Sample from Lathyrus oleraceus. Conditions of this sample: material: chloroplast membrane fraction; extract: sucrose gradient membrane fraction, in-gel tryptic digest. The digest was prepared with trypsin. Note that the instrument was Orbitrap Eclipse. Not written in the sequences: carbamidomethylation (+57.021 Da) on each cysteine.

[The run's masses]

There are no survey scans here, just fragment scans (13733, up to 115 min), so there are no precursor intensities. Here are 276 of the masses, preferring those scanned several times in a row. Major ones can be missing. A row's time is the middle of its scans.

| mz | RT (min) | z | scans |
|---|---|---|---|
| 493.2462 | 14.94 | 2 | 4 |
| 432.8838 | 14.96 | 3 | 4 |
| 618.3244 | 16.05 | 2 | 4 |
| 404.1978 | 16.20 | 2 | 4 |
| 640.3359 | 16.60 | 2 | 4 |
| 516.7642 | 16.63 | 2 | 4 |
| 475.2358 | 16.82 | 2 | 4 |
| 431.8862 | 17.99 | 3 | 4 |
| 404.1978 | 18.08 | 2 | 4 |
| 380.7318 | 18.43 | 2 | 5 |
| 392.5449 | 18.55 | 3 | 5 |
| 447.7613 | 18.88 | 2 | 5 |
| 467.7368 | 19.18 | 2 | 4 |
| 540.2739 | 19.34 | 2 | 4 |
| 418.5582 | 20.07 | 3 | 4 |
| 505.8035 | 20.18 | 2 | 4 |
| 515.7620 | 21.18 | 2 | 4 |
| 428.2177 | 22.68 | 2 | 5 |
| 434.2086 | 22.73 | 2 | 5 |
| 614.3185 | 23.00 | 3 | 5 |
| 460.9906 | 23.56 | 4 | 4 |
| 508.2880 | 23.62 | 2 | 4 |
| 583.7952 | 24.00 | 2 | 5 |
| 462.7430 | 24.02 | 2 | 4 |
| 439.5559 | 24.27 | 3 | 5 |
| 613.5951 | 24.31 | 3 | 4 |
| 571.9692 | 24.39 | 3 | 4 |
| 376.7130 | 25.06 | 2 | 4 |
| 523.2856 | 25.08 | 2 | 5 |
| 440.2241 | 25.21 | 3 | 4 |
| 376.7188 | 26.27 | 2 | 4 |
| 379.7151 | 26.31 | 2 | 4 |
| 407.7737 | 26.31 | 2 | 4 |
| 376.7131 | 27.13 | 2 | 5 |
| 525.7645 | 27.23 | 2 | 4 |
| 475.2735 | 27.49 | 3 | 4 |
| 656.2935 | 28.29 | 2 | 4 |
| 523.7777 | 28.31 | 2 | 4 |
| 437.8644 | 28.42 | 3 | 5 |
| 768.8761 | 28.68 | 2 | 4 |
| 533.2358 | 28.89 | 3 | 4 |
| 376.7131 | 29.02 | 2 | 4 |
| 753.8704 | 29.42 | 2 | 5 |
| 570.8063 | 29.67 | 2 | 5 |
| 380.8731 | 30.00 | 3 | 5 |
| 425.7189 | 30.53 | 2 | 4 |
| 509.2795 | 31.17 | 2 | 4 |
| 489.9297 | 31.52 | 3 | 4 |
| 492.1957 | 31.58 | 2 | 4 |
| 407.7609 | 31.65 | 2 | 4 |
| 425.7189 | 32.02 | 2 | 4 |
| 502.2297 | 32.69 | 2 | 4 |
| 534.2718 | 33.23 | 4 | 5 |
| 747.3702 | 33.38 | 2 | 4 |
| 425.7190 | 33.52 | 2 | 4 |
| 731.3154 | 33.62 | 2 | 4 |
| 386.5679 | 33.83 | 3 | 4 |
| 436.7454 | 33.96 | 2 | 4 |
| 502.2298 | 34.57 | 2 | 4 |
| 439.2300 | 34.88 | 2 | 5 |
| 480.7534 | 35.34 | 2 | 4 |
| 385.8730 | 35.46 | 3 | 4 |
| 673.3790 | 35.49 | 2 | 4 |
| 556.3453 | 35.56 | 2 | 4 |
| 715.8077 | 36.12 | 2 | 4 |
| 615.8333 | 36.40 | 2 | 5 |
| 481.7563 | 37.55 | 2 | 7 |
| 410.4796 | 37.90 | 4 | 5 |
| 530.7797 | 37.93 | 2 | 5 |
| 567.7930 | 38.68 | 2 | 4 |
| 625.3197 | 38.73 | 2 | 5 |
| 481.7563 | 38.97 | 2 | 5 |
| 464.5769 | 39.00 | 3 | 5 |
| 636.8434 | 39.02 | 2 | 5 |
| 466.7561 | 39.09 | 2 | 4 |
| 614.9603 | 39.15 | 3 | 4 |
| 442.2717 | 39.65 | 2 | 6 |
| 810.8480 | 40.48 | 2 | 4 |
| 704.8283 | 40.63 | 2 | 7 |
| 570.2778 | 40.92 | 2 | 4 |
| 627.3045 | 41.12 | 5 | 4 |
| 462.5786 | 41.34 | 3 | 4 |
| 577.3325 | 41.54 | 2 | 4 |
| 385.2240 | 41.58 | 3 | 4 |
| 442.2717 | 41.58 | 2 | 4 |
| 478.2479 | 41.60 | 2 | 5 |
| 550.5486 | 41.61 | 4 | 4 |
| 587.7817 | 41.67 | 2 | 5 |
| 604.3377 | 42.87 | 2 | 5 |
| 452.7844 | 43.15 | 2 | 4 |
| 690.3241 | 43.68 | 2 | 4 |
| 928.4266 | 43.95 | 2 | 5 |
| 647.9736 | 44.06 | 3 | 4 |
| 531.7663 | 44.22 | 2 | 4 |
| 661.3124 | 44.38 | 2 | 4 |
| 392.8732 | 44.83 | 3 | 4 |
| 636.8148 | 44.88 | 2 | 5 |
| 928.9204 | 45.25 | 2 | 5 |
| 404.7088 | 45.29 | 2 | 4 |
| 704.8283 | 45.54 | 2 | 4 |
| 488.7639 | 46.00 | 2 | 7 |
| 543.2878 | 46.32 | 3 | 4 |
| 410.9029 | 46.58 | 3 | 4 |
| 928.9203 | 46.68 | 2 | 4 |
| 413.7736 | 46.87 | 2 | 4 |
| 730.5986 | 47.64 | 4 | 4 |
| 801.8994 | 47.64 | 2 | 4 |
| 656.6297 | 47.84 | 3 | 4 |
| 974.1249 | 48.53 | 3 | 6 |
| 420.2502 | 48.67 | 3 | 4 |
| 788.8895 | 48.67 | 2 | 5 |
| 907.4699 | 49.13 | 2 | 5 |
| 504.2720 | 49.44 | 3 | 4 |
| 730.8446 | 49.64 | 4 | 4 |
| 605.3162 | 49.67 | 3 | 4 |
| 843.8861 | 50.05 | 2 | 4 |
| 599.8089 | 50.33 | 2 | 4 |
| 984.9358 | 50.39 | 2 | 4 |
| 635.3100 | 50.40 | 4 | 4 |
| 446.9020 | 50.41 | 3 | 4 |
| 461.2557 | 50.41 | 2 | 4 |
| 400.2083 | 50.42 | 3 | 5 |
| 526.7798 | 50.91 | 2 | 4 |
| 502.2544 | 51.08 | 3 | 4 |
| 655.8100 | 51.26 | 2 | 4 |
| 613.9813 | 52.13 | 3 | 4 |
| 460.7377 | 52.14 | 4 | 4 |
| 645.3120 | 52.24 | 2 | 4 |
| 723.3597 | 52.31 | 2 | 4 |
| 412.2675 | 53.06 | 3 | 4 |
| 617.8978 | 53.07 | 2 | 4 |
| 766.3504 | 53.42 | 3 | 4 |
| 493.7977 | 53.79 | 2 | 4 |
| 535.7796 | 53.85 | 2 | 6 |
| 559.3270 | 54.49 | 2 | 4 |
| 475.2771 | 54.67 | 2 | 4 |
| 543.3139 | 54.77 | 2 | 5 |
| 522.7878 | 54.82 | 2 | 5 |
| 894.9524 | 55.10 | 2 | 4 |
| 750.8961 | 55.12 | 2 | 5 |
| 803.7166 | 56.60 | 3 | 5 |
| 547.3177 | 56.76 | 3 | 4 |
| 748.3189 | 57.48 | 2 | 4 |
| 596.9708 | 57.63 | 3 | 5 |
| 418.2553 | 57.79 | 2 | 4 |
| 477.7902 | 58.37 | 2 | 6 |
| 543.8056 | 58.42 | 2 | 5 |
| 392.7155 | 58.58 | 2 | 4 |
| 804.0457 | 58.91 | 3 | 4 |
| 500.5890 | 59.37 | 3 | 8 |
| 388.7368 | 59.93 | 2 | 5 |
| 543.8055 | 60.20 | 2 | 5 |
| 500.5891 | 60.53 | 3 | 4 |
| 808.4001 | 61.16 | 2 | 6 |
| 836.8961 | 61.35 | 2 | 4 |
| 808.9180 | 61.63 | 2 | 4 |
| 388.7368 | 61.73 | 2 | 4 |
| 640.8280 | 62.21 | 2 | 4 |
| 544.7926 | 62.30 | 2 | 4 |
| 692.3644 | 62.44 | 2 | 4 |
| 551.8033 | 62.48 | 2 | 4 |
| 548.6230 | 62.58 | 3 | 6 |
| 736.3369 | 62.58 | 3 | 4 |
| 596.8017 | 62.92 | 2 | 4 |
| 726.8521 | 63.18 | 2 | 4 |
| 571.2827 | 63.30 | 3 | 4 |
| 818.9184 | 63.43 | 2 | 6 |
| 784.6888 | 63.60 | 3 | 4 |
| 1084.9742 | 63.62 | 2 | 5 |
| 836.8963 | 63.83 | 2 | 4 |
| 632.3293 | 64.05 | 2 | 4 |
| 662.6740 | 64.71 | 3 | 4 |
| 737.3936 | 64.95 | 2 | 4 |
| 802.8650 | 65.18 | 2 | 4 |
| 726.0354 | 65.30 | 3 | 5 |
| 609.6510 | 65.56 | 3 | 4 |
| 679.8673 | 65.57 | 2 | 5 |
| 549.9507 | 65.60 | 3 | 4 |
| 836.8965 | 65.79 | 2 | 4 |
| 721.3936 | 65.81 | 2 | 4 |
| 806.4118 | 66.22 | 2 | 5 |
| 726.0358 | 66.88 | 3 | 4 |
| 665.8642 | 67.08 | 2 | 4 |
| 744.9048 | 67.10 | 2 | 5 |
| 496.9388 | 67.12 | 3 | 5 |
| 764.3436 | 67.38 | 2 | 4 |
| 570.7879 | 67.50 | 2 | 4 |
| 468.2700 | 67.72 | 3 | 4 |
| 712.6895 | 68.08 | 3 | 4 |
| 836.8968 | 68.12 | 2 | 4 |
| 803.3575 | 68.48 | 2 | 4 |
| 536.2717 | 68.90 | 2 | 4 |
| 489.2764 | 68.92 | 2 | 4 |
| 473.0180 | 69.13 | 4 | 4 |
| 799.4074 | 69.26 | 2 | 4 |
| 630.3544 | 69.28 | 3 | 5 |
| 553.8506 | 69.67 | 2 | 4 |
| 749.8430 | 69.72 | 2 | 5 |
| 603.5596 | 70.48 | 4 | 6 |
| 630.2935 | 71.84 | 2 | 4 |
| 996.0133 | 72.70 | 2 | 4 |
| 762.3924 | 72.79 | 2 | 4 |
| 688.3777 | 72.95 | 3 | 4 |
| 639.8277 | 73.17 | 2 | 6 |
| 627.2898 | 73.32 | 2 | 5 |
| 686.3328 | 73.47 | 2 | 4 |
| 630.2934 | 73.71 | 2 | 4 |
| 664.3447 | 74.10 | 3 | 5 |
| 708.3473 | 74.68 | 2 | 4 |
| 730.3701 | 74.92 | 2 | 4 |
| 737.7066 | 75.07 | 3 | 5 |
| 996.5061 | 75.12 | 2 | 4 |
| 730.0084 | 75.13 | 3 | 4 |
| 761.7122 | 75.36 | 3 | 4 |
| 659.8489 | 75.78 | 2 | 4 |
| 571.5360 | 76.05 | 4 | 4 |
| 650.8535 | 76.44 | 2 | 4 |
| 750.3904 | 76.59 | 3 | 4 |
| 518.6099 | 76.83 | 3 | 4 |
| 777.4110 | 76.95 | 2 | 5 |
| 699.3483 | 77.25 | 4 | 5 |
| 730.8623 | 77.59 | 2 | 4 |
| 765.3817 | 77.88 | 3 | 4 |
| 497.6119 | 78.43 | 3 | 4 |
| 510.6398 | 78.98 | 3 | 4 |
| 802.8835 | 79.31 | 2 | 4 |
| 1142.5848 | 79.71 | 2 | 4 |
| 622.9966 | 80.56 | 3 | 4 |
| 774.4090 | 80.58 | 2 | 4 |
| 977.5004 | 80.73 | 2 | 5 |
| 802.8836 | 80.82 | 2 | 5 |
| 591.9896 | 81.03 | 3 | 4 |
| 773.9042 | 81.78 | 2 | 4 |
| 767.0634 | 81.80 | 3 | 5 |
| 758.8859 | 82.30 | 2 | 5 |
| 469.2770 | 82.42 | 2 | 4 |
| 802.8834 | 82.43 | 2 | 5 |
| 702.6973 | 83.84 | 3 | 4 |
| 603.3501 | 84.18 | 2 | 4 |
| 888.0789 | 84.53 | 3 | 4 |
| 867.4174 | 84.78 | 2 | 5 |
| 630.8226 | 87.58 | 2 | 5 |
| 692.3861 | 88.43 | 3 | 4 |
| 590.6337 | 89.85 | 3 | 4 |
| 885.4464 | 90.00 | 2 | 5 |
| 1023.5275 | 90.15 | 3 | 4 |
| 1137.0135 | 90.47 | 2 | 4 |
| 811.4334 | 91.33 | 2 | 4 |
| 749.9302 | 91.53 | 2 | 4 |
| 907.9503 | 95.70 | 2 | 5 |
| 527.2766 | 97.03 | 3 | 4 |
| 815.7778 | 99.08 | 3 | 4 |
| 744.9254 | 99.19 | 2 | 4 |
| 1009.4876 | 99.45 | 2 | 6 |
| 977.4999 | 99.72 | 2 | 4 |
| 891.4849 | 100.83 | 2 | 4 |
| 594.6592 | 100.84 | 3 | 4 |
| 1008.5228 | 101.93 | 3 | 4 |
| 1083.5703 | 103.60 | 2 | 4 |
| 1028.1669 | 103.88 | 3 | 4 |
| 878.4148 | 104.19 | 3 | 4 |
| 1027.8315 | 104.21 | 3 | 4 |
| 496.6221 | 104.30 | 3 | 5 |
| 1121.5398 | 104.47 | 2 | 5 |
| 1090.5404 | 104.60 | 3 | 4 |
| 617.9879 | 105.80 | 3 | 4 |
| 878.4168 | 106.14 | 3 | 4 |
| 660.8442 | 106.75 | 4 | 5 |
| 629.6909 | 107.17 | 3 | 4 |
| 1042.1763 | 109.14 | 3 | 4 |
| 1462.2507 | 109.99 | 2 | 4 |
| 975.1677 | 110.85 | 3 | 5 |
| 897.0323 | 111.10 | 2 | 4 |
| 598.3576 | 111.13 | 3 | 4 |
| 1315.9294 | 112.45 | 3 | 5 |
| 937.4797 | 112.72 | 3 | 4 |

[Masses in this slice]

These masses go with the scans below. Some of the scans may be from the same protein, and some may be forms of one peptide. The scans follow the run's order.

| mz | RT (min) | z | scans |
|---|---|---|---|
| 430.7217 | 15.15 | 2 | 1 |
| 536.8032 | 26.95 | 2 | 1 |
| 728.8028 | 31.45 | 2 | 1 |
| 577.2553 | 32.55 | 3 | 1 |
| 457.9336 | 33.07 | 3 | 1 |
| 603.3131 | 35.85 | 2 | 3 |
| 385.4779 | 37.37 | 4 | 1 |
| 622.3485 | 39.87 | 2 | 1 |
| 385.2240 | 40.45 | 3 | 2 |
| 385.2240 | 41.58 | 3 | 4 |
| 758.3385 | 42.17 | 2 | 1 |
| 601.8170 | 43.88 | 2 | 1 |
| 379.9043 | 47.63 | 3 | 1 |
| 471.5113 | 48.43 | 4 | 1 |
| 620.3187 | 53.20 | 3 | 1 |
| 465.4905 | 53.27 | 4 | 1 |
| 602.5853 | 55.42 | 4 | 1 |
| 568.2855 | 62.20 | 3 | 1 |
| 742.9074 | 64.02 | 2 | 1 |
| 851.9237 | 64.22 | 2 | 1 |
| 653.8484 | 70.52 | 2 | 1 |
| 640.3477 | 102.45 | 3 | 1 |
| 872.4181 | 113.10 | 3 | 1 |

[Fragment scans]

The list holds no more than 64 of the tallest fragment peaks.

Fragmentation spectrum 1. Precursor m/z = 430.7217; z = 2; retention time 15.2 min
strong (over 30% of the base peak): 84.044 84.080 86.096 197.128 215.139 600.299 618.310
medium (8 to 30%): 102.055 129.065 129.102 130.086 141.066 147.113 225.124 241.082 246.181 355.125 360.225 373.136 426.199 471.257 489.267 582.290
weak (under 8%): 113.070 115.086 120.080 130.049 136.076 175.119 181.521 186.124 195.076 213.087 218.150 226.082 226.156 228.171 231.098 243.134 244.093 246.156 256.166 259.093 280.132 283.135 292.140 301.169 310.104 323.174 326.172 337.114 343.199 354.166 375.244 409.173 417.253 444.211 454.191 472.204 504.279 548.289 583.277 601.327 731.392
Best match: ELEENVK
Reliability: almost certain, 99%
From: Uncharacterized protein (KIW84_070139, A0A9D4ZU21)
Fragment matches: y1 147.11, y2 246.18, y3 360.23, y4 489.27, y5 618.31, y6 731.39, b2 243.13, y1-H2O 129.10, y1-NH3 130.09, y2-H2O 228.17, y3-NH3 343.20, y4-H2O 471.26, y5-H2O 600.30, b2-H2O 225.12, b3-H2O 354.17, a1 102.06, a2 215.14, internal EN-H2O 226.08, internal EE-CO 231.10, internal EE-H2O 241.08, internal EN 244.09, internal EE 259.09, internal EEN-H2O 355.13, internal EEN 373.14, internal EENV 472.20, imm. E-H2O 84.04, imm. K-NH3 84.08, imm. L/I 86.10

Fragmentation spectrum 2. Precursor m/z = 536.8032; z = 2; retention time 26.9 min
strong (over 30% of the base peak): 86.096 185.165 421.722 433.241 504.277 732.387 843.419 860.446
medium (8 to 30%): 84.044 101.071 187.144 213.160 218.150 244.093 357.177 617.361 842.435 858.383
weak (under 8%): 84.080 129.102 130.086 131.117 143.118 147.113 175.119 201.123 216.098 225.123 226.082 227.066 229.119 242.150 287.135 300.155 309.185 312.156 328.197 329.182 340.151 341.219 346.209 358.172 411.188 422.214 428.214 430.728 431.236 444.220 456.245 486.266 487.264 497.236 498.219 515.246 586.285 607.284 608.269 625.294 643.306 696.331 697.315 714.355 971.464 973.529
Best match: VIQDIASQAK
Reliability: almost certain, 99%
From: ATP synthase subunit O, mitochondrial (KIW84_055786, A0A9D5AKD5)
Fragment matches: y1 147.11, y2 218.15, y3 346.21, y4 433.24, y5 504.28, y6 617.36, y6++ 309.19, y7 732.39, y8 860.45, y8++ 430.73, y9 973.53, y9++ 487.26, b2 213.16, b3 341.22, b4 456.25, y1-H2O 129.10, y1-NH3 130.09, y2-NH3 201.12, y3-H2O 328.20, y3-NH3 329.18, y5-H2O 486.27, y8-H2O 842.44, y8-NH3 843.42, y8-H2O++ 421.72, y8-NH3++ 422.21, a2 185.17, internal SQ 216.10, internal DI 229.12, internal IQ 242.15, internal QD 244.09, internal ASQ 287.14, internal DIA 300.16, internal IQD 357.18, internal ASQA 358.17, internal QDIA 428.21, imm. Q-NH3 84.04, imm. K-NH3 84.08, imm. L/I 86.10, imm. Q 101.07

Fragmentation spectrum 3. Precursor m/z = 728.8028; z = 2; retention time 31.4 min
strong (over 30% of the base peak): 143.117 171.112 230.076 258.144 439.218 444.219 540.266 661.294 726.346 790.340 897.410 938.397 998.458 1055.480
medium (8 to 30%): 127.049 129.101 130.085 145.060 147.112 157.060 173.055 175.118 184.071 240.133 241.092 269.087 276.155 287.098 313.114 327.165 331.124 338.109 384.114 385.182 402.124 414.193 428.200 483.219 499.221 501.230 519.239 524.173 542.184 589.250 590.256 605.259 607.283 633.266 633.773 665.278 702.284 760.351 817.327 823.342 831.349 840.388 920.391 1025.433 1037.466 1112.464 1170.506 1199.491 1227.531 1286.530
Best match: GDGGDGTGNWTYEK
Reliability: almost certain, 99%
From: Photosynthetic NDH subunit of subcomplex B 4, chloroplastic (KIW84_055528, A0A9D5AFW4)
Fragment matches: y1 147.11, y2 276.16, y3 439.22, y4 540.27, y5 726.35, y6 840.39, y7 897.41, y8 998.46, y9 1055.48, y10 1170.51, y11 1227.53, b2 173.06, b3 230.08, b4 287.10, b5 402.12, y1-H2O 129.10, y1-NH3 130.09, y2-H2O 258.14, y9-H2O 1037.47, y9-H2O++ 519.24, y11-H2O++ 605.26, y12-H2O++ 633.77, b4-H2O 269.09, b5-H2O 384.11, b7-H2O 542.18, a2 145.06, internal GDGT 331.12

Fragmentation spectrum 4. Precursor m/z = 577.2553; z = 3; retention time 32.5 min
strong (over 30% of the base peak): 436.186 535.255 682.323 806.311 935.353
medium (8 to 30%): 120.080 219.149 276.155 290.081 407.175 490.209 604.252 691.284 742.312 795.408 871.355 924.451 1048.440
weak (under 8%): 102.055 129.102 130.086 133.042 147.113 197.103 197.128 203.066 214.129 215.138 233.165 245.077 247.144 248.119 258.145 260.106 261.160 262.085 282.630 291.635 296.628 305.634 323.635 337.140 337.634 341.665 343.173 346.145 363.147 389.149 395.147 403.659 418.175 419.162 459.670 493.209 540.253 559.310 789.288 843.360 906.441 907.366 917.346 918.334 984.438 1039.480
Best match: GREM[+15.9949]NSDEIFVCEK
Reliability: almost certain, 99%
From: Uncharacterized protein (KIW84_063753, A0A9D4WAC1)
Fragment matches: y1 147.11, y2 276.16, y3 436.19, y4 535.26, y5 682.32, y5++ 341.67, y6 795.41, y7 924.45, y8 1039.48, b2 214.13, b3 343.17, b4 490.21, b5 604.25, b6 691.28, b6++ 346.15, b7 806.31, b7++ 403.66, b8 935.35, b9 1048.44, y1-H2O 129.10, y1-NH3 130.09, y2-H2O 258.15, y3-H2O 418.18, y3-NH3 419.16, y7-H2O 906.44, b2-NH3 197.10, b5-CH4SO 540.25, b6-H2O++ 337.14, b6-NH3++ 337.63, b7-CH4SO 742.31, b7-NH3 789.29, b7-NH3++ 395.15, b8-CH4SO 871.36, b8-H2O 917.35, b8-NH3 918.33, b8-NH3++ 459.67, b9-CH4SO 984.44, internal SD 203.07, internal FV-CO 219.15, internal IF-CO 233.17, internal DE 245.08, internal FV 247.14, internal VC 260.11, internal IF 261.16, internal M[+15.9949]N 262.09, internal CE 290.08, internal VCE 389.15, internal FVC 407.18, imm. E 102.06, imm. F 120.08, imm. C(cam) 133.04

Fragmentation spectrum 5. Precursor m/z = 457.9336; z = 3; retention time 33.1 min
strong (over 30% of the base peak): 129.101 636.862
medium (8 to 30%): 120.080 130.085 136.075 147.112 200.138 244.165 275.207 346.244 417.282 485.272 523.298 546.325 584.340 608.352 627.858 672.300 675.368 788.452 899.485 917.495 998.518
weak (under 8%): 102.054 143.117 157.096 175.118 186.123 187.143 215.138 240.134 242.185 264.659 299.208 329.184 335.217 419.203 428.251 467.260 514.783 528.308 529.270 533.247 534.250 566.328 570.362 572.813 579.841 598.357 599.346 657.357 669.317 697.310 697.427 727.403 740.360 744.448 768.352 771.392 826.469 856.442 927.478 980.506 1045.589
Best match: VGGLKEIEEAAKK
Reliability: almost certain, 99%
From: Photosynthetic NDH subunit of subcomplex B 4, chloroplastic (KIW84_055528, A0A9D5AFW4)
Fragment matches: y1 147.11, y2 275.21, y3 346.24, y4 417.28, y5 546.33, y6 675.37, y7 788.45, y8 917.50, y9 1045.59, y9++ 523.30, y10++ 579.84, y11++ 608.35, y12++ 636.86, b2 157.10, b6 584.34, b7 697.43, b8 826.47, y1-NH3 130.09, y5-H2O++ 264.66, y6-H2O 657.36, y6-H2O++ 329.18, y8-H2O 899.49, y9-NH3++ 514.78, y11-H2O++ 599.35, y12-H2O++ 627.86, b6-H2O 566.33, a2 129.10, a3 186.12, internal AK 200.14, internal LK 242.19, internal GLK 299.21, internal GLKE 428.25, imm. E 102.05

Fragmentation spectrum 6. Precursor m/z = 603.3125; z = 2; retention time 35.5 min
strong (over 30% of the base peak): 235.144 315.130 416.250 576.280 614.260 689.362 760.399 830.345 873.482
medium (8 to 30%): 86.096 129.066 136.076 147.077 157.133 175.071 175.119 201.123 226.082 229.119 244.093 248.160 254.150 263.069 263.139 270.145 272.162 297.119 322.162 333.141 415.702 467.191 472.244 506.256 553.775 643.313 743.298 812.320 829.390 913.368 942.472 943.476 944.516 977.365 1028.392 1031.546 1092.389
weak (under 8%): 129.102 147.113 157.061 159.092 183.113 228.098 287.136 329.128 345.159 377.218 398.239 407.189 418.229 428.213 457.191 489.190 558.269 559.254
Best match: SSSALALCPATK
Reliability: almost certain, 99%
From: DUF1499 domain-containing protein (KIW84_076473, A0A9D4VWN0)
Fragment matches: y1 147.11, y2 248.16, y4 416.25, y5 576.28, y6 689.36, y7 760.40, y8 873.48, y9 944.52, y10 1031.55, b2 175.07, b4 333.14, y1-H2O 129.10, y4-H2O 398.24, y5-H2O 558.27, y5-NH3 559.25, b2-H2O 157.06, b3-H2O 244.09, b4-H2O 315.13, b5-H2O 428.21, a2 147.08, internal SAL-H2O 254.15, internal PAT 270.15, internal SAL 272.16, internal CPA 329.13, internal ALC 345.16, imm. L/I 86.10

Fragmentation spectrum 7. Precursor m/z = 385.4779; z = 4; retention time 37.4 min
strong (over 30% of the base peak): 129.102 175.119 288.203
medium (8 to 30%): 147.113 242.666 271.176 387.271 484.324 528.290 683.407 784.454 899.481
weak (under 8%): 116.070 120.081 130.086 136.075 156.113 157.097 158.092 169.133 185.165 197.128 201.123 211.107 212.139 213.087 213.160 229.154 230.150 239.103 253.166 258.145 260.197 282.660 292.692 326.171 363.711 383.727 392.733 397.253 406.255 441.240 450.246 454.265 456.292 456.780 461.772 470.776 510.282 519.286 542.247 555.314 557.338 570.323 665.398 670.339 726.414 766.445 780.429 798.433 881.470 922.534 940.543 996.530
Best match: GVTKKPDLTDPVLR
Reliability: almost certain, 99%
From: Cytochrome b6-f complex subunit 4 (petD, P06527)
Fragment matches: y1 175.12, y2 288.20, y3 387.27, y4 484.32, y4++ 242.67, b2 157.10, b3 258.15, b7 726.41, b7++ 363.71, b9 940.54, b9++ 470.78, b10++ 528.29, y1-NH3 158.09, y2-NH3 271.18, b9-H2O 922.53, b9-H2O++ 461.77, b10-H2O++ 519.29, a2 129.10, a3 230.15, internal PV-CO 169.13, internal VL-CO 185.17, internal PV 197.13, internal VT 201.12, internal PD 213.09, internal VL 213.16, internal PDL 326.17, internal KPDL 454.27, internal PDLTD 542.25

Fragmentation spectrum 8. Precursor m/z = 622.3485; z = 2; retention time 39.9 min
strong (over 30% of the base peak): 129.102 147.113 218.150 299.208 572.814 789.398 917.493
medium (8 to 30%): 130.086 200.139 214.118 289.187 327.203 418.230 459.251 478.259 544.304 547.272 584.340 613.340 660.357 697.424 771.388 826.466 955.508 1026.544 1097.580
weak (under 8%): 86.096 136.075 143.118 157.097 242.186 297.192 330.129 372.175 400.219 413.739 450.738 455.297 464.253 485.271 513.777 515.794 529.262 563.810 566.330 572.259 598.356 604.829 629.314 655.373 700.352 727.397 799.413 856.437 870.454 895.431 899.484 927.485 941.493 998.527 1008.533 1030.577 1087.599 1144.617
Relative to scan 5, this peptide measures about 128.10 Da lighter. The peaks in common include that scan's b2, b6, b7, b8 and y1. Moved by the same mass: that scan's y3 to 218.15 (y2 here), y4 to 289.19 (y3 here), y5 to 418.23 (y4 here), y6 to 547.27 (y5 here), y7 to 660.36 (y6 here).
Best match: VGGLKEIEEAAK
Reliability: almost certain, 99%
From: Photosynthetic NDH subunit of subcomplex B 4, chloroplastic (KIW84_055528, A0A9D5AFW4)
Fragment matches: y1 147.11, y2 218.15, y3 289.19, y4 418.23, y5 547.27, y6 660.36, y7 789.40, y8 917.49, y8++ 459.25, y9 1030.58, y9++ 515.79, y10 1087.60, y10++ 544.30, y11 1144.62, y11++ 572.81, b2 157.10, b3 214.12, b4 327.20, b5 455.30, b6 584.34, b7 697.42, b8 826.47, b8++ 413.74, b9 955.51, b9++ 478.26, b10 1026.54, b10++ 513.78, b11 1097.58, y1-NH3 130.09, y2-H2O 200.14, y4-H2O 400.22, y5-H2O 529.26, y7-H2O 771.39, y8-H2O 899.48, y8-NH3++ 450.74, y11-H2O++ 563.81, b6-H2O 566.33, b10-H2O 1008.53, a2 129.10, a4 299.21, prec-H2O++ 613.34, internal LK 242.19, internal EEA 330.13, internal EIE 372.18, imm. L/I 86.10

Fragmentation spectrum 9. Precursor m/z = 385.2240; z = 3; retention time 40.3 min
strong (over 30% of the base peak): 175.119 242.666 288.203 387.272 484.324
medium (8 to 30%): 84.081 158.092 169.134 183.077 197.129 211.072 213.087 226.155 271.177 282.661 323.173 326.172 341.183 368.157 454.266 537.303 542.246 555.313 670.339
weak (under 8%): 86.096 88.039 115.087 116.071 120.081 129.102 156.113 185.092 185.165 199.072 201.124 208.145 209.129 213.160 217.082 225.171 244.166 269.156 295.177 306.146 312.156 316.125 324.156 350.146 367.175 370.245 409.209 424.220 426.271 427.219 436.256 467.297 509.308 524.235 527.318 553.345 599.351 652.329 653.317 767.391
Relative to scan 7, the neutral mass is about 385.23 Da lighter. Shared peaks include that scan's y1, y2, y3, y4 and y4++. Moved by the same mass: that scan's b7 to 341.18 (b3 here), b9 to 555.31 (b5 here).
Best match: KPDLTDPVLR
Reliability: almost certain, 99%
From: Cytochrome b6-f complex subunit 4 (petD, P06527)
Fragment matches: y1 175.12, y2 288.20, y3 387.27, y4 484.32, y4++ 242.67, y5 599.35, b2 226.16, b3 341.18, b4 454.27, b5 555.31, b6 670.34, b7 767.39, y1-NH3 158.09, y2-NH3 271.18, y3-NH3 370.25, y4-NH3 467.30, b2-H2O 208.15, b2-NH3 209.13, b3-H2O 323.17, b3-NH3 324.16, b4-H2O 436.26, b5-H2O 537.30, b5-H2O++ 269.16, b6-H2O 652.33, b6-NH3 653.32, a4 426.27, a5 527.32, internal PV-CO 169.13, internal PD-CO 185.09, internal VL-CO 185.17, internal PV 197.13, internal TD-H2O 199.07, internal PD 213.09, internal VL 213.16, internal TD 217.08, internal DPV 312.16, internal PDL 326.17, internal PDLT 427.22, internal PDLTD 542.25, imm. K-NH3 84.08, imm. L/I 86.10, imm. D 88.04

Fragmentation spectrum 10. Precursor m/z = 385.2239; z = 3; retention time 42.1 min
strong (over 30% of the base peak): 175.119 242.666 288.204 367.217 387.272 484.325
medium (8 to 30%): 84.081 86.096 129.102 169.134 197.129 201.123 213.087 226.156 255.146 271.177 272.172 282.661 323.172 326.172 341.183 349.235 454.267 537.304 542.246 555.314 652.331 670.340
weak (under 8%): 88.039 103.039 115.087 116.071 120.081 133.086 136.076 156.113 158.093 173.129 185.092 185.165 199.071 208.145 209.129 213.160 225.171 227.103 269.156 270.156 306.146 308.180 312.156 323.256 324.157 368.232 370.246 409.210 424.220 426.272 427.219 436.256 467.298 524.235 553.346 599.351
Same precursor as scan 9, but 2 min later. Shared peaks include scan 9's b5, b6, y1, y2, y3, y4, y4++ and y5.
Best match: KPDLTDPVLR
Reliability: almost certain, 99%
From: Cytochrome b6-f complex subunit 4 (petD, P06527)
Fragment matches: y1 175.12, y2 288.20, y3 387.27, y4 484.33, y4++ 242.67, y5 599.35, b2 226.16, b3 341.18, b4 454.27, b5 555.31, b6 670.34, y1-NH3 158.09, y2-NH3 271.18, y3-NH3 370.25, y4-NH3 467.30, b2-H2O 208.15, b2-NH3 209.13, b3-H2O 323.17, b3-NH3 324.16, b4-H2O 436.26, b5-H2O 537.30, b5-H2O++ 269.16, b6-H2O 652.33, a4 426.27, internal PV-CO 169.13, internal PD-CO 185.09, internal VL-CO 185.17, internal PV 197.13, internal PD 213.09, internal VL 213.16, internal DPV 312.16, internal PDL 326.17, internal PDLT 427.22, internal PDLTD 542.25, imm. K-NH3 84.08, imm. L/I 86.10, imm. D 88.04

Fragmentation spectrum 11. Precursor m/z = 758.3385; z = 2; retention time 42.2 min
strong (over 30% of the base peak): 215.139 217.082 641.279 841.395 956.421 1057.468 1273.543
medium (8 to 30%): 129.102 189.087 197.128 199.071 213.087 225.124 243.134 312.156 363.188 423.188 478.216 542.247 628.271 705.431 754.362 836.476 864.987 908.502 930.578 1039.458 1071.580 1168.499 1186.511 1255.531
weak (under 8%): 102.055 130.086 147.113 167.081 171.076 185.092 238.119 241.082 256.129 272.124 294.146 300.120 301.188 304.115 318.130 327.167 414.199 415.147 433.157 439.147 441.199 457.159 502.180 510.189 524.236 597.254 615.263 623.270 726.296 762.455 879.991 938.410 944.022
Best match: ELSETDSIYDSEK
Reliability: almost certain, 99%
From: RuBisCO large subunit-binding protein subunit alpha, chloroplastic (P08926)
Fragment matches: y1 147.11, y3 363.19, y4 478.22, y5 641.28, y6 754.36, y7 841.40, y8 956.42, y9 1057.47, y10 1186.51, y11 1273.54, b2 243.13, y1-H2O 129.10, y1-NH3 130.09, y5-H2O 623.27, y8-H2O 938.41, y9-H2O 1039.46, y10-H2O 1168.50, y11-H2O 1255.53, y11-H2O++ 628.27, b2-H2O 225.12, b3-H2O 312.16, b4-H2O 441.20, b5-H2O 542.25, a1 102.06, a2 215.14, internal SE-CO 189.09, internal SE-H2O 199.07, internal SE 217.08, internal SET-H2O 300.12, internal TDS 304.12, internal SET 318.13, internal SETD 433.16

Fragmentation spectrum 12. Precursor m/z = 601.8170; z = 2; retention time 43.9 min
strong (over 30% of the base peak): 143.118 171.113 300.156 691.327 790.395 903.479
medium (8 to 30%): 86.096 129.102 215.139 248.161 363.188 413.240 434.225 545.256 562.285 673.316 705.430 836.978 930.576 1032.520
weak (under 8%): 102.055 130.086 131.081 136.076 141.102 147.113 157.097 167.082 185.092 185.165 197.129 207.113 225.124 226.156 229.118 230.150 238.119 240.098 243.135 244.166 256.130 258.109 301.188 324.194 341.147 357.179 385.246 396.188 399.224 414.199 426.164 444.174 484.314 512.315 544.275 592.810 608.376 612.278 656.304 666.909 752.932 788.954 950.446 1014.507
Best match: GIELVEQADTK
Reliability: almost certain, 99%
From: Small ribosomal subunit protein uS3c (rps3, D5MAM8)
Fragment matches: y1 147.11, y2 248.16, y3 363.19, y4 434.23, y5 562.29, y6 691.33, y7 790.40, y8 903.48, y9 1032.52, b2 171.11, b3 300.16, b4 413.24, y1-H2O 129.10, y1-NH3 130.09, y2-H2O 230.15, y5-H2O 544.28, y5-NH3 545.26, y6-H2O 673.32, y9-H2O 1014.51, a2 143.12, a4 385.25, prec-H2O++ 592.81, internal IE-CO 215.14, internal IE-H2O 225.12, internal VE 229.12, internal EQ-H2O 240.10, internal IE 243.14, internal EQ 258.11, internal VEQ 357.18, internal EQAD 444.17, imm. L/I 86.10, imm. E 102.06
Likely interfering peptide: ASEDTAEAAAPSAASPAGDTATKPKPPPIGPK (5+), giving y2 244.17, y3 301.19, y6 608.38, y7 705.43, y9 930.58

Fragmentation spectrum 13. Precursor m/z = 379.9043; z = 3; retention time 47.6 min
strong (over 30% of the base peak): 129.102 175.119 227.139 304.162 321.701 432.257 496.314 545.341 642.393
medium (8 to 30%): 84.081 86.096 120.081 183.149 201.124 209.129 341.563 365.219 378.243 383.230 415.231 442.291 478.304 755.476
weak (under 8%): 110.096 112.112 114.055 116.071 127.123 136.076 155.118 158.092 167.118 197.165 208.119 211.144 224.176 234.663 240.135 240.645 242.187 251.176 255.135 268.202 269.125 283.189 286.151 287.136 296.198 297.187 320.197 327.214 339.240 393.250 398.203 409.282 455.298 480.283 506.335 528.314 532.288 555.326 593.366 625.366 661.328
Best match: VPPVSLIKER
Reliability: almost certain, 99%
From: Pentatricopeptide repeat-containing protein (KIW84_075032, A0A9D4ZYW8)
Fragment matches: y1 175.12, y2 304.16, y3 432.26, y4 545.34, b4 393.25, b5 480.28, b6 593.37, y1-NH3 158.09, y2-H2O 286.15, y2-NH3 287.14, y3-NH3 415.23, y3-NH3++ 208.12, y4-NH3 528.31, imm. K-NH3 84.08, imm. L/I 86.10

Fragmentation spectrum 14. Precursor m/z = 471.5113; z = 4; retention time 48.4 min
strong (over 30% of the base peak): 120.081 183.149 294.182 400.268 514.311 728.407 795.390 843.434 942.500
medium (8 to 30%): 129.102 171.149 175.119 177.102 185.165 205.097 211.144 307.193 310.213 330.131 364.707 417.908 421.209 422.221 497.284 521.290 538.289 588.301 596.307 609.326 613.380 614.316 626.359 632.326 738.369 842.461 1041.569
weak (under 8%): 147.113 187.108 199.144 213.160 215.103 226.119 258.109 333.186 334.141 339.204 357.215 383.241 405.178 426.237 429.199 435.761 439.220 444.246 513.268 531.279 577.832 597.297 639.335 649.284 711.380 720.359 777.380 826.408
Best match: DKLSSTPLVVDDVNPKR
Reliability: almost certain, 98%
From: Uncharacterized protein (KIW84_070139, A0A9D4ZU21)
Fragment matches: y1 175.12, y3 400.27, y4 514.31, y5 613.38, y5++ 307.19, y6 728.41, y6++ 364.71, y7 843.43, y7++ 422.22, y8 942.50, y9 1041.57, y9++ 521.29, y10++ 577.83, y11++ 626.36, y11+++ 417.91, b3 357.22, b4 444.25, b5 531.28, b6 632.33, b8 842.46, y3-NH3 383.24, y4-NH3 497.28, y7-NH3 826.41, b2-H2O 226.12, b3-H2O 339.20, b4-H2O 426.24, b5-H2O 513.27, b6-H2O 614.32, internal VV-CO 171.15, internal PL-CO 183.15, internal LV-CO 185.17, internal VD-CO 187.11, internal VV 199.14, internal PL 211.14, internal LV 213.16, internal VD 215.10, internal PLV 310.21, internal VDD 330.13, internal VVDD 429.20, internal PLVVDD 639.34

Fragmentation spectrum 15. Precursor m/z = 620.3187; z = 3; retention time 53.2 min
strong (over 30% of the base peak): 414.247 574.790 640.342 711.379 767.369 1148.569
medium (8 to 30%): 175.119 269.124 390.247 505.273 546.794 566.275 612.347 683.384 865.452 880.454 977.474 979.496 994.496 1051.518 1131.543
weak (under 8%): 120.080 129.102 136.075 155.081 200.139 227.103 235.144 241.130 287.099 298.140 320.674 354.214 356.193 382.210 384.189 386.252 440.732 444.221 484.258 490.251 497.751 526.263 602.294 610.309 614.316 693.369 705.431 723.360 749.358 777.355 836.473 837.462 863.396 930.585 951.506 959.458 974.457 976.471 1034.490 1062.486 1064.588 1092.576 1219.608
Best match: RSGLPEAPGNLFDDSKR
Reliability: almost certain, 99%
From: Uncharacterized protein (KIW84_053784, A0A9D5AH90)
Fragment matches: y1 175.12, y3 390.25, y4 505.27, y6 767.37, y6++ 384.19, y7 880.45, y7++ 440.73, y8 994.50, y8++ 497.75, y9 1051.52, y9++ 526.26, y10 1148.57, y10++ 574.79, y11 1219.61, y11++ 610.31, y13++ 723.36, b4 414.25, b6 640.34, b6++ 320.67, b7 711.38, b7++ 356.19, b9 865.45, b10 979.50, b10++ 490.25, b11 1092.58, b11++ 546.79, y5-H2O 602.29, y6-H2O 749.36, y8-NH3 977.47, y9-NH3 1034.49, y10-NH3 1131.54, y10-NH3++ 566.28, b7-H2O 693.37, a4 386.25, a6 612.35, a7 683.38, a9 837.46, a10 951.51, a11 1064.59, prec-H2O+++ 614.32, internal PG 155.08, internal PE 227.10, internal PGN 269.12, internal PEA 298.14, internal PGNL 382.21, imm. F 120.08

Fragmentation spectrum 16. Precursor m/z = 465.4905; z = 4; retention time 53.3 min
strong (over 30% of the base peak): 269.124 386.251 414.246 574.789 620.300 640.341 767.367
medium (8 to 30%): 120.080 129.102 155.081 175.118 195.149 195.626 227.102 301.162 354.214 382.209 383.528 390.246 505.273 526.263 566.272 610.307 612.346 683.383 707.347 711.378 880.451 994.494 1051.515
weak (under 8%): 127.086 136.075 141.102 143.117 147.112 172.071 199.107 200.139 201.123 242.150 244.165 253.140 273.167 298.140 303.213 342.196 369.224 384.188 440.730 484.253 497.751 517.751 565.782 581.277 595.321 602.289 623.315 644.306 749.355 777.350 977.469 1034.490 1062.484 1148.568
Same neutral mass as scan 15, in a different charge state and at about the same time. Shared peaks include that scan's y7++, y8, y8++, y9, y9++, y10, y10++ and y11++.
Best match: RSGLPEAPGNLFDDSKR
Reliability: almost certain, 99%
From: Uncharacterized protein (KIW84_053784, A0A9D5AH90)
Fragment matches: y1 175.12, y2 303.21, y3 390.25, y3++ 195.63, y4 505.27, y4++ 253.14, y5 620.30, y6 767.37, y6++ 384.19, y7 880.45, y7++ 440.73, y8 994.49, y8++ 497.75, y9 1051.52, y9++ 526.26, y10 1148.57, y10++ 574.79, y10+++ 383.53, y11++ 610.31, b3 301.16, b4 414.25, b6 640.34, b7 711.38, y5-H2O 602.29, y6-H2O 749.36, y8-NH3 977.47, y9-NH3 1034.49, y9-NH3++ 517.75, y10-H2O++ 565.78, y10-NH3++ 566.27, b6-NH3 623.32, a3 273.17, a4 386.25, a6 612.35, a7 683.38, internal PG-CO 127.09, internal PG 155.08, internal GN 172.07, internal PE-CO 199.11, internal PE 227.10, internal PGN 269.12, internal PEA 298.14, internal PGNL 382.21, internal PGNLFD 644.31, imm. F 120.08

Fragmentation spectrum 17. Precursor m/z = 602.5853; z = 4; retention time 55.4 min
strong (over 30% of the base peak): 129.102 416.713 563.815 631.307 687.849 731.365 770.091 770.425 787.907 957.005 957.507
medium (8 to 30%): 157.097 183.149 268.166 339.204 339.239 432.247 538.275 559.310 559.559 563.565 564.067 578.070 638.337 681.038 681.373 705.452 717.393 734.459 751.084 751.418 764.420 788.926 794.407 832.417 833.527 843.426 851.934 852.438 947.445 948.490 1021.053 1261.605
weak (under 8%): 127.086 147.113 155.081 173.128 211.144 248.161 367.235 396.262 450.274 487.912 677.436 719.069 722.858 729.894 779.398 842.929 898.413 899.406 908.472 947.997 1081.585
Best match: VGPLKPLQISLGEKDDREPSTK
Reliability: almost certain, 99%
From: Uncharacterized protein (KIW84_070139, A0A9D4ZU21)
Fragment matches: y1 147.11, y2 248.16, y4 432.25, y6 717.39, y7 832.42, y7++ 416.71, y8 947.45, y9++ 538.28, y11 1261.61, y11++ 631.31, y12++ 687.85, y13++ 731.37, y13+++ 487.91, y14++ 787.91, y15++ 851.93, y16++ 908.47, y17++ 957.01, y17+++ 638.34, y18++ 1021.05, y18+++ 681.04, y20+++ 751.08, y20++++ 563.57, y21+++ 770.09, b2 157.10, b4 367.24, b8 833.53, y13-NH3++ 722.86, y14-NH3++ 779.40, y15-H2O++ 842.93, y15-NH3++ 843.43, y17-H2O++ 948.00, y17-NH3++ 948.49, a2 129.10, a4 339.24, internal GP-CO 127.09, internal GP 155.08, internal PL-CO 183.15, internal PL 211.14, internal GPL 268.17, internal PLQ 339.20, internal GPLK 396.26, internal PLKPLQ 677.44, y20++++ M+1 563.82, y20++++ M+2 564.07, y18+++ M+1 681.37, y20+++ M+1 751.42, y21+++ M+1 770.43, y15++ M+1 852.44, y17++ M+1 957.51

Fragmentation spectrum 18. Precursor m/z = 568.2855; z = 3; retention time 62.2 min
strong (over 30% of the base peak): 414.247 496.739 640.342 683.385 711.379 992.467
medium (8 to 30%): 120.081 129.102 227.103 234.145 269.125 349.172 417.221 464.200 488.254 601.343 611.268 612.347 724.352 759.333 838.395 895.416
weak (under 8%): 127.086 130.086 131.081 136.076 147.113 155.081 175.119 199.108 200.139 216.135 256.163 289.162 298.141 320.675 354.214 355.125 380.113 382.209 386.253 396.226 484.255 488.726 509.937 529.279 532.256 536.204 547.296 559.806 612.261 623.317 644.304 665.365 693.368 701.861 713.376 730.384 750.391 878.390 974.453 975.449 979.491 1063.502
Compared with scan 16, the neutral mass is about 156.10 Da lighter. Recurring here: scan 16's b4, b6 and b7. Shifted by that mass: that scan's y2 to 147.11 (y1 here), y3 to 234.15 (y2 here), y4 to 349.17 (y3 here), y5 to 464.20 (y4 here), y6 to 611.27 (y5 here).
Best match: RSGLPEAPGNLFDDSK
Reliability: almost certain, 99%
From: Uncharacterized protein (KIW84_053784, A0A9D5AH90)
Fragment matches: y1 147.11, y2 234.15, y3 349.17, y4 464.20, y5 611.27, y6 724.35, y7 838.40, y8 895.42, y9 992.47, y9++ 496.74, y10 1063.50, y10++ 532.26, b4 414.25, b6 640.34, b6++ 320.68, b7 711.38, b10 979.49, y1-H2O 129.10, y1-NH3 130.09, y2-H2O 216.14, y8-NH3 878.39, y9-H2O 974.45, y9-NH3 975.45, b6-NH3 623.32, b7-H2O 693.37, a4 386.25, a6 612.35, a7 683.39, internal PG-CO 127.09, internal PG 155.08, internal PE-CO 199.11, internal PE 227.10, internal PGN 269.13, internal PEA 298.14, internal PGNL 382.21, internal PGNLF 529.28, internal PGNLFD 644.30, imm. F 120.08

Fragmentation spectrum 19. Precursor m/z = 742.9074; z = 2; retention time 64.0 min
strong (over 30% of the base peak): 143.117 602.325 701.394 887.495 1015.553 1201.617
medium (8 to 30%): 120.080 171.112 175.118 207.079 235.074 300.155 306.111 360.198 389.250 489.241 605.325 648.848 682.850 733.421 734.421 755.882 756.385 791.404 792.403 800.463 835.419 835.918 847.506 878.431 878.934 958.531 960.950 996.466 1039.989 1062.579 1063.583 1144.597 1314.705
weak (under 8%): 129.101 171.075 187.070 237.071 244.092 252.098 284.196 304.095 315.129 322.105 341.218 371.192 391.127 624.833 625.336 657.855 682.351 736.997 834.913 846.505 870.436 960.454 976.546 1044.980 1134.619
Best match: AVLGEGASVVLEGQR
Reliability: almost certain, 99%
From: Epimerase protein SDR39U1 chloroplastic (KIW84_074170, A0A9D4ZWI0)
Fragment matches: y1 175.12, y3 360.20, y4 489.24, y5 602.33, y6 701.39, y7 800.46, y8 887.50, y9 958.53, y10 1015.55, y11 1144.60, y12 1201.62, y13 1314.71, y13++ 657.86, b2 171.11, b3 284.20, b4 341.22, y13-H2O++ 648.85, a2 143.12, internal GE 187.07, internal GEG 244.09, internal LGE 300.16, internal EGQ 315.13

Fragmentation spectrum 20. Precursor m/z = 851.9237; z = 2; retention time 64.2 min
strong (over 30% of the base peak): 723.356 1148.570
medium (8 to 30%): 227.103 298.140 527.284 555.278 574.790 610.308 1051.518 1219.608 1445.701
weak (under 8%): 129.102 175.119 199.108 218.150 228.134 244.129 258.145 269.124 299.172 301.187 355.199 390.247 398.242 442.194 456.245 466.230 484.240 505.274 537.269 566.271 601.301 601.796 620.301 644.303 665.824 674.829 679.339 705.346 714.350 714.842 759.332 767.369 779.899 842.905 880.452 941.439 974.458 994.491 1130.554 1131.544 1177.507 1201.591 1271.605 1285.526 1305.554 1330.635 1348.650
Relative to scan 16, this peptide measures about 156.10 Da lighter. Recurring here: scan 16's y5, y6, y7, y8, y9, y10, y10++ and y11++. Moved by the same mass: that scan's b4 to 258.15 (b3 here), b6 to 484.24 (b5 here), b7 to 555.28 (b6 here).
Best match: SGLPEAPGNLFDDSKR
Reliability: almost certain, 99%
From: Uncharacterized protein (KIW84_053784, A0A9D5AH90)
Fragment matches: y1 175.12, y3 390.25, y4 505.27, y5 620.30, y6 767.37, y7 880.45, y8 994.49, y9 1051.52, y10 1148.57, y10++ 574.79, y11 1219.61, y11++ 610.31, y12 1348.65, y12++ 674.83, y13 1445.70, y13++ 723.36, y14++ 779.90, b3 258.15, b4 355.20, b5 484.24, b6 555.28, y10-H2O 1130.55, y10-NH3 1131.54, y10-NH3++ 566.27, y11-H2O 1201.59, y11-H2O++ 601.30, y11-NH3++ 601.80, y12-H2O 1330.64, y12-H2O++ 665.82, y13-H2O++ 714.35, y13-NH3++ 714.84, b5-H2O 466.23, b6-H2O 537.27, a5 456.25, a6 527.28, internal PE-CO 199.11, internal PE 227.10, internal NL 228.13, internal PGN 269.12, internal PEA 298.14, internal PGNLFD 644.30

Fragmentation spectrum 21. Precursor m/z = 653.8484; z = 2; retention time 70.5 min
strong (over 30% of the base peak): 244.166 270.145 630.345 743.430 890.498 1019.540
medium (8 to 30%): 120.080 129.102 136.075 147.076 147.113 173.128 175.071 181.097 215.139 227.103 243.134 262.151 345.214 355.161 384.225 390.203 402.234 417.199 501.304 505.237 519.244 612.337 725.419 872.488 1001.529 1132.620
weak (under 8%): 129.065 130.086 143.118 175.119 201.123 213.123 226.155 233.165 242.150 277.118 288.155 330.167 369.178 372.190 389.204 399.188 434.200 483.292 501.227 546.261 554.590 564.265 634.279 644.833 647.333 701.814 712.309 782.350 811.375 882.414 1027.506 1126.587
Best match: SSIEFIEVGTPK
Reliability: almost certain, 99%
From: prolycopene isomerase (KIW84_062501, A0A9D4W8L5)
Fragment matches: y1 147.11, y2 244.17, y3 345.21, y4 402.23, y5 501.30, y6 630.35, y7 743.43, y8 890.50, y9 1019.54, y10 1132.62, b2 175.07, b3 288.16, b4 417.20, b5 564.27, y1-H2O 129.10, y1-NH3 130.09, y2-H2O 226.16, y4-H2O 384.23, y5-H2O 483.29, y6-H2O 612.34, y7-H2O 725.42, y8-H2O 872.49, y9-H2O 1001.53, b3-H2O 270.15, b4-H2O 399.19, b5-H2O 546.26, a2 147.08, a4 389.20, internal SI-CO 173.13, internal SI 201.12, internal IE-CO 215.14, internal IE 243.13, internal EF 277.12, internal SIE 330.17, internal IEF-H2O 372.19, internal IEF 390.20, internal EFIE 519.24, imm. F 120.08

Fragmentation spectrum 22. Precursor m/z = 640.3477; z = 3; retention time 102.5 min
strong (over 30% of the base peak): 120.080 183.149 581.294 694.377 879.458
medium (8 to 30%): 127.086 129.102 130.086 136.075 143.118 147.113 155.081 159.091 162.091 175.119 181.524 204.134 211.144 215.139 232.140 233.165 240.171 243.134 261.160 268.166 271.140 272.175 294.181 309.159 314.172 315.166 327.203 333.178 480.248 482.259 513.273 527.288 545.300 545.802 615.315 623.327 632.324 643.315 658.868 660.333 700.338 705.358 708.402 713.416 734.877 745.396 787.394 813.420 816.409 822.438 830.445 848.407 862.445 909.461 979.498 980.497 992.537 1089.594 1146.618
Best match: IENGVFLGPIGQLTFEGK
Reliability: almost certain, 99%
From: Uncharacterized protein (KIW84_070139, A0A9D4ZU21)
Fragment matches: y1 147.11, y2 204.13, y3 333.18, y4 480.25, y5 581.29, y6 694.38, y7 822.44, y8 879.46, y9 992.54, y10 1089.59, y10++ 545.30, y11 1146.62, b2 243.13, b5 513.27, b6 660.33, b8 830.45, y1-H2O 129.10, y1-NH3 130.09, y3-H2O 315.17, y8-NH3 862.45, b6-NH3 643.32, b8-NH3 813.42, a2 215.14, internal GP-CO 127.09, internal GP 155.08, internal PI-CO 183.15, internal PI 211.14, internal FL-CO 233.17, internal FL 261.16, internal LGP 268.17, internal NGV 271.14, imm. F 120.08

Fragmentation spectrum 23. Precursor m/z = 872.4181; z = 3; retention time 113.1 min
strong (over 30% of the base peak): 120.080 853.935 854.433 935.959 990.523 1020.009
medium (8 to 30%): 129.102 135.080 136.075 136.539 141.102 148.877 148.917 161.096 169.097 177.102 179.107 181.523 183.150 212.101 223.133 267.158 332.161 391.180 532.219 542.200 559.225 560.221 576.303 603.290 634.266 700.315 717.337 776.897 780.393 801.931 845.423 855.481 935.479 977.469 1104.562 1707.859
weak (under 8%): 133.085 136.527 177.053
Best match: no reliable match
Several fragments fit a peptide of similar m/z: GFGGSGNPAYPGGPFFNPLGFGKDEK (3+), giving y3 391.18, y5 576.30, y7 780.39, y9 990.52, y10 1104.56

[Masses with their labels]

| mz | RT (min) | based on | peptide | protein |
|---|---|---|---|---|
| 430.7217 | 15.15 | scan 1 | ELEENVK | Uncharacterized protein (A0A9D4ZU21) |
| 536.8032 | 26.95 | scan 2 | VIQDIASQAK | ATP synthase subunit O, mitochondrial (A0A9D5AKD5) |
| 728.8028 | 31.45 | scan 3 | GDGGDGTGNWTYEK | Photosynthetic NDH subunit of subcomplex B 4, chloroplastic (A0A9D5AFW4) |
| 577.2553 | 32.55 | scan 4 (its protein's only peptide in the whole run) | GREM[+15.9949]NSDEIFVCEK | Uncharacterized protein (A0A9D4WAC1) (rests on one peptide) |
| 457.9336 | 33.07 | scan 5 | VGGLKEIEEAAKK | Photosynthetic NDH subunit of subcomplex B 4, chloroplastic (A0A9D5AFW4) |
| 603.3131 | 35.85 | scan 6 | SSSALALCPATK | DUF1499 domain-containing protein (A0A9D4VWN0) |
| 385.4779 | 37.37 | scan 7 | GVTKKPDLTDPVLR | petD |
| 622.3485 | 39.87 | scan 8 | VGGLKEIEEAAK | Photosynthetic NDH subunit of subcomplex B 4, chloroplastic (A0A9D5AFW4) |
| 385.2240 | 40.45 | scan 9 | KPDLTDPVLR | petD |
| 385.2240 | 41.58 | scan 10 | KPDLTDPVLR | petD |
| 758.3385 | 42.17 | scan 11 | ELSETDSIYDSEK | RuBisCO large subunit-binding protein subunit alpha, chloroplastic (P08926) |
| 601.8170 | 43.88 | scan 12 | GIELVEQADTK | rps3 |
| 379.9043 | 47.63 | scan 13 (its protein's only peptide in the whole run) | VPPVSLIKER | Pentatricopeptide repeat-containing protein (A0A9D4ZYW8) (rests on one peptide) |
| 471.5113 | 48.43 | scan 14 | DKLSSTPLVVDDVNPKR | Uncharacterized protein (A0A9D4ZU21) |
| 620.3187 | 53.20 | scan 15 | RSGLPEAPGNLFDDSKR | Uncharacterized protein (A0A9D5AH90) |
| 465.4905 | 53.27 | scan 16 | RSGLPEAPGNLFDDSKR | Uncharacterized protein (A0A9D5AH90) |
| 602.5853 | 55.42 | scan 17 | VGPLKPLQISLGEKDDREPSTK | Uncharacterized protein (A0A9D4ZU21) |
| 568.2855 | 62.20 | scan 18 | RSGLPEAPGNLFDDSK | Uncharacterized protein (A0A9D5AH90) |
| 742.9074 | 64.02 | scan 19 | AVLGEGASVVLEGQR | Epimerase protein SDR39U1 chloroplastic (A0A9D4ZWI0) |
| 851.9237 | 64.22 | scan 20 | SGLPEAPGNLFDDSKR | Uncharacterized protein (A0A9D5AH90) |
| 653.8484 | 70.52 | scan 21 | SSIEFIEVGTPK | prolycopene isomerase (A0A9D4W8L5) |
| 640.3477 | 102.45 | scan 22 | IENGVFLGPIGQLTFEGK | Uncharacterized protein (A0A9D4ZU21) |
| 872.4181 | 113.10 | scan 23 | unlabelled | - |

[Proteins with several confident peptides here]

- Scans 1, 14, 17 and 22: 4 peptides of Uncharacterized protein (KIW84_070139, A0A9D4ZU21). These scans cover residues 61-84, 162-179 and 198-219 of its 253 residues.
- Scans 3, 5 and 8: 3 peptides of Photosynthetic NDH subunit of subcomplex B 4, chloroplastic (KIW84_055528, A0A9D5AFW4). These scans cover residues 131-144 and 169-181 of its 187 residues.
- Scans 7, 9 and 10: 2 peptides of Cytochrome b6-f complex subunit 4 (petD, P06527). These scans cover residues 2-15 of its 160 residues.
- Scans 15, 16, 18 and 20: 3 peptides of Uncharacterized protein (KIW84_053784, A0A9D5AH90). These scans cover residues 167-183 of its 232 residues.